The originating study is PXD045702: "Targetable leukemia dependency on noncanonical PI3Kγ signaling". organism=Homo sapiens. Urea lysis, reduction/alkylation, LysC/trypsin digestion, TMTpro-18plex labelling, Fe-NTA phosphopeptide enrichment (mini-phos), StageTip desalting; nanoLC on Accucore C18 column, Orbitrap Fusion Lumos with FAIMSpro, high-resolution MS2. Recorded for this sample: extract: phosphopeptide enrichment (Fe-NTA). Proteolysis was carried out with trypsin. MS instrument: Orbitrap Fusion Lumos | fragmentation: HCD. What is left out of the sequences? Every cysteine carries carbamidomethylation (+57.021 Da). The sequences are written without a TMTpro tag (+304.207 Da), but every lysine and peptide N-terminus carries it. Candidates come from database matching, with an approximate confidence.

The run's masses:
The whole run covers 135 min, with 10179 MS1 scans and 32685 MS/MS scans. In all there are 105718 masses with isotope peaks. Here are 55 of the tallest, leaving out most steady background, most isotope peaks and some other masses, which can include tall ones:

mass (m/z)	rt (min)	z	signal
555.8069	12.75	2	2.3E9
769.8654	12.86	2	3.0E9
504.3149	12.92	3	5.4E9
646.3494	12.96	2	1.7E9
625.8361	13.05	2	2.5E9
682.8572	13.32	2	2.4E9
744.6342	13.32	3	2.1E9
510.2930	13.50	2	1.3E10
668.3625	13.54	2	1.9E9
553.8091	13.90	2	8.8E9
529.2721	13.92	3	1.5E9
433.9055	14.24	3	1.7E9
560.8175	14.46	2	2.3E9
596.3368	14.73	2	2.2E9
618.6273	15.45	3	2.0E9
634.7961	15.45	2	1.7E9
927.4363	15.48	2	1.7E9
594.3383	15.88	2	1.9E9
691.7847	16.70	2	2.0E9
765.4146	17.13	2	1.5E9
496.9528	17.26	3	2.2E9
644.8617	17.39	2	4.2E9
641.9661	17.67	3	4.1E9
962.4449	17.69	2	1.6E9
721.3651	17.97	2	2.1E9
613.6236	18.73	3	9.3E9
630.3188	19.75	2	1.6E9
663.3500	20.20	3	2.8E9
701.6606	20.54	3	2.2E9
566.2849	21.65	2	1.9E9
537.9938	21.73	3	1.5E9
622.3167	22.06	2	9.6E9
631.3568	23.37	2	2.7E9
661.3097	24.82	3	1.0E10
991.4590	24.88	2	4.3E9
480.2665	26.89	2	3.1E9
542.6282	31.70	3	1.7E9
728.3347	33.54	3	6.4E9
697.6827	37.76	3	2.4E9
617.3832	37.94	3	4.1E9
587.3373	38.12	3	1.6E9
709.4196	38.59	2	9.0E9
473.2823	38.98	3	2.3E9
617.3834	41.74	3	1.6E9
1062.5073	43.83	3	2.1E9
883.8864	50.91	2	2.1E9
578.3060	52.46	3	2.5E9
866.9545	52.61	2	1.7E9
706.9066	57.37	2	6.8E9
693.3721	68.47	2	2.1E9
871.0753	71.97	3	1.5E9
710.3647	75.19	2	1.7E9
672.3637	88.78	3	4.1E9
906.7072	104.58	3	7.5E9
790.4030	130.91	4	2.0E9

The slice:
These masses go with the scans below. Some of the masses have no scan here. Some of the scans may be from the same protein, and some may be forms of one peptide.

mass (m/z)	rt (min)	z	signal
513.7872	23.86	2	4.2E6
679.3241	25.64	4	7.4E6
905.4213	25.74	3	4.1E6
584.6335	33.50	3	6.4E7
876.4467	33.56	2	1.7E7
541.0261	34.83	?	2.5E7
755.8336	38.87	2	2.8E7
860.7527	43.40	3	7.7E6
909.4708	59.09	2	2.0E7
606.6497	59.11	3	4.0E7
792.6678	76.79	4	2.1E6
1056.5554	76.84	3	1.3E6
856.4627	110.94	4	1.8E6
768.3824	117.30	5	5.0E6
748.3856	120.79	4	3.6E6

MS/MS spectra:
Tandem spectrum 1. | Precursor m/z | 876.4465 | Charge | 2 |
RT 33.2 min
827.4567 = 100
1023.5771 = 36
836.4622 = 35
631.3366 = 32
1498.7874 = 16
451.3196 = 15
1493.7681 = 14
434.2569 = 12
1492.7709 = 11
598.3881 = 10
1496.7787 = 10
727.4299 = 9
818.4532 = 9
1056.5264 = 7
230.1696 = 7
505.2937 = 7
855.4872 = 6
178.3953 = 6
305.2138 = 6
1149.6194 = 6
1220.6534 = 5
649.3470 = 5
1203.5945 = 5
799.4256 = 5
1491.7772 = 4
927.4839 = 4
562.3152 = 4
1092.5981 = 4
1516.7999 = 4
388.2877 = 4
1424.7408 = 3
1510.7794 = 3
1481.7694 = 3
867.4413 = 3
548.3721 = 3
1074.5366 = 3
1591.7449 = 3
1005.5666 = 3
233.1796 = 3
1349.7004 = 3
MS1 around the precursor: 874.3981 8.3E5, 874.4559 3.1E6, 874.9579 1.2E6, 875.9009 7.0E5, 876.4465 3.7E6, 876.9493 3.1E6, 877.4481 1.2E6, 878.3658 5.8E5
Labelled peaks: {"451.3196": "y1+", "598.3881": "y2+", "727.4299": "y3+", "855.4872": "y4+", "1023.5771": "y6+", "434.2569": "b1+", "505.2937": "b2+", "562.3152": "b3+", "1005.5666": "y6-H2O+", "1092.5981": "y7-H3PO4+", "1149.6194": "y8-H3PO4+", "1220.6534": "y9-H3PO4+", "631.3366": "b4-H3PO4+", "799.4256": "b6-H3PO4+", "927.4839": "b7-H3PO4+", "1056.5264": "b8-H3PO4+", "1203.5945": "b9-H3PO4+", "827.4567": "prec-H3PO4++", "867.4413": "prec-H2O++", "305.2138": "tag ion"}
Rank 1: EAGS[+79.9663]PAQEFK
ID confidence: 0.99
Close rivals: none
Source protein: Protein PRRC2B (PRRC2B, Q5JSZ5)

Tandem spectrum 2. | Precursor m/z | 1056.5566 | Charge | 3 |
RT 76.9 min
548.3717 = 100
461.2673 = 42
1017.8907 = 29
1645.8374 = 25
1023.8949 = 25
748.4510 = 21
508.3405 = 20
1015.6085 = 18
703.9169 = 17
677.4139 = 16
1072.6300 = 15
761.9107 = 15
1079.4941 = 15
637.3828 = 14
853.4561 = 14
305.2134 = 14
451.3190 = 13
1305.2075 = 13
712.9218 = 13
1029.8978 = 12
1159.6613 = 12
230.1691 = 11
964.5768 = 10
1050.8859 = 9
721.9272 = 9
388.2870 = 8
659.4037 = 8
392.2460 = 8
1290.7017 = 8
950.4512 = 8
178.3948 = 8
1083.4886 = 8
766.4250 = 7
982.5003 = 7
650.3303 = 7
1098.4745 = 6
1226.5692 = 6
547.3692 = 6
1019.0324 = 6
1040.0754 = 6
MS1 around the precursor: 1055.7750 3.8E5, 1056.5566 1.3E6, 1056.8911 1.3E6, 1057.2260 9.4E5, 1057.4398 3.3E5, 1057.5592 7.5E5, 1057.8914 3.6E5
Labelled peaks: {"451.3190": "y1+", "548.3717": "y2+", "677.4139": "y3+", "748.4510": "y4+", "1015.6085": "y7+", "1072.6300": "y8+", "1159.6613": "y9+", "1290.7017": "y10+", "1645.8374": "y13+", "1305.2075": "y19++", "392.2460": "b1+", "761.9107": "b8++", "659.4037": "y3-H2O+", "461.2673": "b2-H3PO4+", "712.9218": "b8-H3PO4++", "1023.8949": "prec-H3PO4+++", "1050.8859": "prec-NH3+++", "964.5768": "int. PYGTLK", "305.2134": "tag ion"}
Rank 1: SS[+79.9663]PYGTLKPEEMSGPGLAEPK
ID confidence: 0.95
Close rivals: none
Source protein: Protein PRRC2B (PRRC2B, Q5JSZ5)

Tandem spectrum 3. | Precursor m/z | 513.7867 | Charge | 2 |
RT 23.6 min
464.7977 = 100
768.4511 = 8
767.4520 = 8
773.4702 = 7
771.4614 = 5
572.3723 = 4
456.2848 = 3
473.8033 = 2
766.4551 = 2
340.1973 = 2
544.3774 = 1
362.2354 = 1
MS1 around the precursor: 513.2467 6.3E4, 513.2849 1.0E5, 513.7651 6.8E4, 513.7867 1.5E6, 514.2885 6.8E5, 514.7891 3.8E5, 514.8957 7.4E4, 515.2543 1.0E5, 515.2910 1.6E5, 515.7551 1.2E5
Labelled peaks: -
Rank 1: AAFSGGGR
ID confidence: 0.60
Close rivals: something else, 0.40
Source protein: Putative uncharacterized protein SPANXA2-OT1 (SPANXA2-OT1, Q8N9U9), if the peptide is right

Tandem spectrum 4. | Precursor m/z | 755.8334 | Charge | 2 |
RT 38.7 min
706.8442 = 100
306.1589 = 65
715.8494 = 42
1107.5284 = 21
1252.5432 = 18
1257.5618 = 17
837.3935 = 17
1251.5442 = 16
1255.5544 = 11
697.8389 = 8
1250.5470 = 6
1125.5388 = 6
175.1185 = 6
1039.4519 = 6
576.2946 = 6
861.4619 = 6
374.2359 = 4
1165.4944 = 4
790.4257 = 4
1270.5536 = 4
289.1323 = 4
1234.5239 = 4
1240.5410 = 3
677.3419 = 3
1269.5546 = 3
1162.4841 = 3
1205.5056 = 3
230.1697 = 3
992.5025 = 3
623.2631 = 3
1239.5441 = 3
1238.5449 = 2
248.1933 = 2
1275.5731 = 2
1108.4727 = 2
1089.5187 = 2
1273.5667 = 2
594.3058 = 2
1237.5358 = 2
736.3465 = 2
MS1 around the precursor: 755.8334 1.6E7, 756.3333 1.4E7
Labelled peaks: {"175.1185": "y1+", "306.1589": "y2+", "623.2631": "y5+", "736.3465": "y6+", "837.3935": "y7+", "1039.4519": "y9+", "1205.5056": "b8+", "289.1323": "y2-NH3+", "576.2946": "b3-H3PO4+", "677.3419": "b4-H3PO4+", "790.4257": "b5-H3PO4+", "861.4619": "b6-H3PO4+", "992.5025": "b7-H3PO4+", "1107.5284": "b8-H3PO4+", "706.8442": "prec-H3PO4++"}
Rank 1: S[+79.9663]SDTLAMDMR
ID confidence: 0.99
Close rivals: none
Source protein: Protein PRRC2B (PRRC2B, Q5JSZ5)

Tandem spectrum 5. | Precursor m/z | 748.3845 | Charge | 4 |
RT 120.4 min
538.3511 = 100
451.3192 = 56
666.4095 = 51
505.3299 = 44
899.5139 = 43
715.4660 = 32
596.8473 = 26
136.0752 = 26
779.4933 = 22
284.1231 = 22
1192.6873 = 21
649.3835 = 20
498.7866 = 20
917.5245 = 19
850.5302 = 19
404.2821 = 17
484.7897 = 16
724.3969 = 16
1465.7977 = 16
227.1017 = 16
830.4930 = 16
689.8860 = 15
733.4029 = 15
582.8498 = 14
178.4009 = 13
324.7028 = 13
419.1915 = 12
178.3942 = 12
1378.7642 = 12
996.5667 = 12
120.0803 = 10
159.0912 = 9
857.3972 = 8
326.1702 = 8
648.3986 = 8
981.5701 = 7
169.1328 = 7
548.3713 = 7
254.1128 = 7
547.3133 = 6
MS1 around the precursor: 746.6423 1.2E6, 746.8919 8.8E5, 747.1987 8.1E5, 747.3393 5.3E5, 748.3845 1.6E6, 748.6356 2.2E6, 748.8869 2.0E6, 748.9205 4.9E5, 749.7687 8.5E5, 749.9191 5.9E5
Labelled peaks: {"451.3192": "y1+", "538.3511": "y2+", "666.4095": "y3+", "779.4933": "y4+", "850.5302": "y5+", "981.5701": "y6+", "404.2821": "b1+", "505.3299": "b2+", "715.4660": "b4+", "830.4930": "b5+", "648.3986": "y3-H2O+", "649.3835": "y3-NH3+", "324.7028": "y3-H2O++", "899.5139": "b6-H3PO4+", "996.5667": "b7-H3PO4+", "1192.6873": "b9-H3PO4+", "1378.7642": "b10-H3PO4+", "1465.7977": "b11-H3PO4+", "227.1017": "int. PE", "284.1231": "int. PEG", "326.1702": "int. PID", "136.0752": "Imm-Y", "159.0912": "Imm-W"}
Rank 1: VTPIDS[+79.9663]PPVWSPEGYMALQSK
ID confidence: 0.99
Close rivals: none
Source protein: Protein PRRC2B (PRRC2B, Q5JSZ5)

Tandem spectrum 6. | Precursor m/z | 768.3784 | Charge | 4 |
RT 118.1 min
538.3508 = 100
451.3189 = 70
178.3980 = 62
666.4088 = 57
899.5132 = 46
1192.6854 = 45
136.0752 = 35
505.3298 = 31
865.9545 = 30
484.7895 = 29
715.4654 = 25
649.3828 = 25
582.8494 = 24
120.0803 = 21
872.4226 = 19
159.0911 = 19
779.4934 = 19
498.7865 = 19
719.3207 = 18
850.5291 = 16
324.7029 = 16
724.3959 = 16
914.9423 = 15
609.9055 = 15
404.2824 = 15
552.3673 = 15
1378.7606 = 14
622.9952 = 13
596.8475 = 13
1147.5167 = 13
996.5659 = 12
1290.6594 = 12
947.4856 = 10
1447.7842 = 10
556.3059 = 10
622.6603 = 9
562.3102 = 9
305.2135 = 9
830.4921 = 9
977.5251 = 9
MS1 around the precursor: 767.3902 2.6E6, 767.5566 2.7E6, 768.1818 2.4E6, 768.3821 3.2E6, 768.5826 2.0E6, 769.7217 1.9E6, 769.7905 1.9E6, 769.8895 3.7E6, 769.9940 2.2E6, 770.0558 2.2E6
Against scan 5, the neutral mass is about 79.98 Da heavier. The peaks in common include that scan's b2+, b4+, b5+, y1+, y2+, y3+, y4+ and y5+.
Labelled peaks: {"451.3189": "y1+", "538.3508": "y2+", "666.4088": "y3+", "779.4934": "y4+", "850.5291": "y5+", "404.2824": "b1+", "505.3298": "b2+", "715.4654": "b4+", "830.4921": "b5+", "1290.6594": "b9+", "649.3828": "y3-NH3+", "324.7029": "y3-H2O++", "899.5132": "b6-H3PO4+", "996.5659": "b7-H3PO4+", "1192.6854": "b9-H3PO4+", "1378.7606": "b10-H3PO4+", "136.0752": "Imm-Y", "159.0911": "Imm-W", "305.2135": "tag ion"}
Rank 1: VTPIDS[+79.9663]PPVWS[+79.9663]PEGYMALQSK
ID confidence: 0.95
Close rivals: none
Source protein: Protein PRRC2B (PRRC2B, Q5JSZ5)

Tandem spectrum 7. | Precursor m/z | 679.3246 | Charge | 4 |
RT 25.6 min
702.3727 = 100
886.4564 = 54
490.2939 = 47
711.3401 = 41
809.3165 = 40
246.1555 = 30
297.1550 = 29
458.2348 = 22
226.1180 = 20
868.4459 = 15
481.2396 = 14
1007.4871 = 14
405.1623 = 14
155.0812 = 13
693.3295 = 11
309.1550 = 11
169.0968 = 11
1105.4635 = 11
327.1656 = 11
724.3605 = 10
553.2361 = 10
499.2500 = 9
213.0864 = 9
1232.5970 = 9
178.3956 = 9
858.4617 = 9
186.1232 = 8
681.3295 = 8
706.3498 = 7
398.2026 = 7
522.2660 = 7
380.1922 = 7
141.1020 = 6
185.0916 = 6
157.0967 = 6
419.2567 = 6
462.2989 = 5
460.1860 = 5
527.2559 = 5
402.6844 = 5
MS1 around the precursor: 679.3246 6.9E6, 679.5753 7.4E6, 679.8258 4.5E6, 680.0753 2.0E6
Labelled peaks: {"246.1555": "y2+", "458.2348": "y4+", "809.3165": "y7+", "405.1623": "y7++", "1105.4635": "y10+", "553.2361": "y10++", "419.2567": "b2+", "490.2939": "b3+", "702.3727": "b5+", "886.4564": "b7+", "527.2559": "y5-H3PO4+", "711.3401": "y7-H3PO4+", "460.1860": "y8-H2O++", "1007.4871": "y10-H3PO4+", "1232.5970": "y13-H3PO4+", "868.4459": "b7-H2O+", "462.2989": "a3+", "858.4617": "a7+", "141.1020": "int. AP-CO", "155.0812": "int. PG", "157.0967": "int. PS-CO", "169.0968": "int. AP", "185.0916": "int. PS", "213.0864": "int. PD", "226.1180": "int. QP", "297.1550": "int. PAQ", "327.1656": "int. PGAT", "398.2026": "int. PGATA", "481.2396": "int. PAQPS", "499.2500": "int. PGATAT", "522.2660": "int. PGAPAQ"}
Rank 1: GGAPDPSPGATATPGAPAQPSS[+79.9663]PDAR
ID confidence: 0.90
Close rivals: none
Source protein: Zinc finger and BTB domain-containing protein 7A (ZBTB7A, O95365)

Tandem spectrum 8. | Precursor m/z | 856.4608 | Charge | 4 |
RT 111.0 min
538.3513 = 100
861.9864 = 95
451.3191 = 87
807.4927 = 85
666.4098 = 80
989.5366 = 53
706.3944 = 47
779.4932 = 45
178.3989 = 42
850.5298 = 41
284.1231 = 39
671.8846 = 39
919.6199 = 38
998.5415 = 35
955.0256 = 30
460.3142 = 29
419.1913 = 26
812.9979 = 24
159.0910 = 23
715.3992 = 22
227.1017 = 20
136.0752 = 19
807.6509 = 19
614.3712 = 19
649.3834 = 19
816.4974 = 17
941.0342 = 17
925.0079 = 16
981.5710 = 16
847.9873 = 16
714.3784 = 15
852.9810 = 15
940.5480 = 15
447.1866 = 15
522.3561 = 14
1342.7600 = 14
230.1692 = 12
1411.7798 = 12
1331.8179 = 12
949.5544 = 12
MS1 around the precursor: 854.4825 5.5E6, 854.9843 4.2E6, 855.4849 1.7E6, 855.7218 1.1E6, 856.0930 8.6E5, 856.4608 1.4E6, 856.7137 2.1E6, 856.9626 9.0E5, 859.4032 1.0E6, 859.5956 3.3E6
Against scan 6, this peptide measures about 352.33 Da heavier. The peaks in common include scan 6's y1+, y2+, y3+, y4+ and y5+.
Labelled peaks: {"451.3191": "y1+", "538.3513": "y2+", "666.4098": "y3+", "779.4932": "y4+", "850.5298": "y5+", "981.5710": "y6+", "714.3784": "y10++", "614.3712": "b5++", "1342.7600": "b6+", "671.8846": "b6++", "715.3992": "b7++", "861.9864": "b10++", "955.0256": "b11++", "998.5415": "b12++", "649.3834": "y3-NH3+", "919.6199": "b3-H3PO4+", "460.3142": "b3-H3PO4++", "1331.8179": "b7-H3PO4+", "1411.7798": "b7-H2O+", "706.3944": "b7-H2O++", "812.9979": "b10-H3PO4++", "852.9810": "b10-H2O++", "949.5544": "b12-H3PO4++", "989.5366": "b12-H2O++", "227.1017": "int. PE", "284.1231": "int. PEG", "447.1866": "int. PEGY", "136.0752": "Imm-Y", "159.0910": "Imm-W"}
Rank 1: KVT[+79.9663]PIDSPPVWSPEGYMALQSK
ID confidence: 0.99
Close rivals: none
Source protein: Protein PRRC2B (PRRC2B, Q5JSZ5)

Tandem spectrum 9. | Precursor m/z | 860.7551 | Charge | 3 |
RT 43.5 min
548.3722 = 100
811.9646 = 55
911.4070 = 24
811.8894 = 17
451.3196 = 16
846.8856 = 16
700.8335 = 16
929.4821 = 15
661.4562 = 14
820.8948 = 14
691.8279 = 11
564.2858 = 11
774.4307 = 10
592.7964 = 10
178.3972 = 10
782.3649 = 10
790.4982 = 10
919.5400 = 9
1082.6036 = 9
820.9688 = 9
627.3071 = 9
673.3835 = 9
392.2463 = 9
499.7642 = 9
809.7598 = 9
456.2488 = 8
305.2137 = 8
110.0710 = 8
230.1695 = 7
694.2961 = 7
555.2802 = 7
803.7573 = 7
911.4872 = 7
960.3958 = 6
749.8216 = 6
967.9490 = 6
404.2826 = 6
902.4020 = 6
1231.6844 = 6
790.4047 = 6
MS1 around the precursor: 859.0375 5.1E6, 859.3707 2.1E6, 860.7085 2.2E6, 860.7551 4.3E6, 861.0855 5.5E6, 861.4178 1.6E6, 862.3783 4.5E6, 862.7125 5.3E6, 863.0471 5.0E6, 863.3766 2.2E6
Labelled peaks: {"451.3196": "y1+", "548.3722": "y2+", "661.4562": "y3+", "790.4982": "y4+", "919.5400": "y5+", "1082.6036": "y6+", "404.2826": "b1+", "749.8216": "b11++", "960.3958": "b14++", "673.3835": "b4-H3PO4+", "774.4307": "b5-H3PO4+", "911.4872": "b6-H3PO4+", "456.2488": "b6-H3PO4++", "499.7642": "b7-H3PO4++", "564.2858": "b8-H3PO4++", "592.7964": "b9-H3PO4++", "700.8335": "b11-H3PO4++", "782.3649": "b12-H3PO4++", "846.8856": "b13-H3PO4++", "911.4070": "b14-H3PO4++", "967.9490": "b15-H3PO4++", "110.0710": "Imm-H", "305.2137": "tag ion"}
Rank 1: VAS[+79.9663]ETHSEGSEYEELPK
ID confidence: 0.65
Close rivals: VASET[+79.9663]HSEGSEYEELPK, 0.25
Source protein: Protein PRRC2B (PRRC2B, Q5JSZ5)

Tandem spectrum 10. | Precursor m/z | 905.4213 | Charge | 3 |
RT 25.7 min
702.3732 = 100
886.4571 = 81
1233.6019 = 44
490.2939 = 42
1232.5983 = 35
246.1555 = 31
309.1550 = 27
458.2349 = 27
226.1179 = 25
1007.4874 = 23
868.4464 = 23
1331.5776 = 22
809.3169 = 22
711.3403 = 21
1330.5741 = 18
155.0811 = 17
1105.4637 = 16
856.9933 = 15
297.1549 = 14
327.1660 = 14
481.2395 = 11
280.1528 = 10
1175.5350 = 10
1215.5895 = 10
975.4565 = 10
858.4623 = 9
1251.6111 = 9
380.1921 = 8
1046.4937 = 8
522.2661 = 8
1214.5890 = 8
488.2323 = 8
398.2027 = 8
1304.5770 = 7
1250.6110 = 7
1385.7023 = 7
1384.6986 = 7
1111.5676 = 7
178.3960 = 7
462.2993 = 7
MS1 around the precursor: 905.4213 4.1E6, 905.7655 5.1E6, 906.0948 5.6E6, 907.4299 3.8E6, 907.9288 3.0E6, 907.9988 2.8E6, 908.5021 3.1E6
Same neutral mass as scan 7, at another charge and at about the same time. Shared peaks include scan 7's b3+, b5+, b7+, y2+, y4+, y7+ and y10+.
Labelled peaks: {"246.1555": "y2+", "458.2349": "y4+", "809.3169": "y7+", "1105.4637": "y10+", "1330.5741": "y13+", "490.2939": "b3+", "702.3732": "b5+", "886.4571": "b7+", "1111.5676": "b10+", "1384.6986": "b13+", "711.3403": "y7-H3PO4+", "1007.4874": "y10-H3PO4+", "1232.5983": "y13-H3PO4+", "868.4464": "b7-H2O+", "462.2993": "a3+", "858.4623": "a7+", "155.0811": "int. PG", "226.1179": "int. QP", "297.1549": "int. PAQ", "327.1660": "int. PGAT", "398.2027": "int. PGATA", "481.2395": "int. PAQPS", "522.2661": "int. PGAPAQ", "1233.6019": "y13-H3PO4+ isotope", "1331.5776": "y13+ isotope", "1385.7023": "b13+ isotope"}
Rank 1: GGAPDPSPGATATPGAPAQPSS[+79.9663]PDAR
ID confidence: 0.80
Close rivals: GGAPDPSPGATATPGAPAQPS[+79.9663]SPDAR, 0.10
Source protein: Zinc finger and BTB domain-containing protein 7A (ZBTB7A, O95365)

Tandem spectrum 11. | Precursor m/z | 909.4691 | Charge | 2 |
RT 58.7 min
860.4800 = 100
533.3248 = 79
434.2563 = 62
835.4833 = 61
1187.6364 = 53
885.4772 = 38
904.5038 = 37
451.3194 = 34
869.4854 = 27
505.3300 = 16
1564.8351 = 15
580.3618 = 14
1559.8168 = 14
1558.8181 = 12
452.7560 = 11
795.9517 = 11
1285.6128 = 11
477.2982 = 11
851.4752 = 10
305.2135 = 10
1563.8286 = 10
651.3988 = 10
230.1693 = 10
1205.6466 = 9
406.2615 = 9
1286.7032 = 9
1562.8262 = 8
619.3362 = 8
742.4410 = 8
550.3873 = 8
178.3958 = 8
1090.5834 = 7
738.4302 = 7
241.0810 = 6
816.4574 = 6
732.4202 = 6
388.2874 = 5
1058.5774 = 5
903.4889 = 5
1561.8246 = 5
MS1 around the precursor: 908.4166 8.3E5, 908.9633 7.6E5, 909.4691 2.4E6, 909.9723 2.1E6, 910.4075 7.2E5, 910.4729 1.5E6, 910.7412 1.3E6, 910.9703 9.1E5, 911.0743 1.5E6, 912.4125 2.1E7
Labelled peaks: {"451.3194": "y1+", "580.3618": "y2+", "651.3988": "y3+", "738.4302": "y4+", "835.4833": "y5+", "1285.6128": "y8+", "434.2563": "b1+", "533.3248": "b2+", "816.4574": "b4+", "904.5038": "y6-H3PO4+", "452.7560": "y6-H3PO4++", "1090.5834": "y7-H3PO4+", "1187.6364": "y8-H3PO4+", "1286.7032": "y9-H3PO4+", "885.4772": "b5-H3PO4+", "406.2615": "a1+", "505.3300": "a2+", "860.4800": "prec-H3PO4++", "305.2135": "tag ion"}
Rank 1: EVPWS[+79.9663]PSAEK
ID confidence: 0.99
Close rivals: none
Source protein: Protein PRRC2B (PRRC2B, Q5JSZ5)

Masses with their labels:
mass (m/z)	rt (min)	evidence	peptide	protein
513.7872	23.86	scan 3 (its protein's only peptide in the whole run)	AAFSGGGR (uncertain)	SPANXA2-OT1, if the peptide is right (rests on one peptide)
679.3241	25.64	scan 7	GGAPDPSPGATATPGAPAQPSS[+79.9663]PDAR	ZBTB7A
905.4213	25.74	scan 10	GGAPDPSPGATATPGAPAQPSS[+79.9663]PDAR (site uncertain)	ZBTB7A
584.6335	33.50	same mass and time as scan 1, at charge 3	EAGS[+79.9663]PAQEFK	PRRC2B
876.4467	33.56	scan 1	EAGS[+79.9663]PAQEFK	PRRC2B
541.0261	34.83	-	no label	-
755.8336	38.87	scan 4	S[+79.9663]SDTLAMDMR	PRRC2B
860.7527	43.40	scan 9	VAS[+79.9663]ETHSEGSEYEELPK (site uncertain)	PRRC2B
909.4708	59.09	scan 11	EVPWS[+79.9663]PSAEK	PRRC2B
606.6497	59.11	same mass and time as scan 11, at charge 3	EVPWS[+79.9663]PSAEK	PRRC2B
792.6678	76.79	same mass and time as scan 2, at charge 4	SS[+79.9663]PYGTLKPEEMSGPGLAEPK	PRRC2B
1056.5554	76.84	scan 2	SS[+79.9663]PYGTLKPEEMSGPGLAEPK	PRRC2B
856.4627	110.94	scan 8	KVT[+79.9663]PIDSPPVWSPEGYMALQSK	PRRC2B
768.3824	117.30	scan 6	VTPIDS[+79.9663]PPVWS[+79.9663]PEGYMALQSK	PRRC2B
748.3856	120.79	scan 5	VTPIDS[+79.9663]PPVWSPEGYMALQSK	PRRC2B

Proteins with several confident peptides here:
- Scans 1, 2, 4, 5, 6, 8, 9 and 11: 7 peptides of Protein PRRC2B (PRRC2B, Q5JSZ5). These scans cover residues 552-561, 610-619, 734-755, 764-773, 1130-1146 and 1690-1710 of its 2229 residues.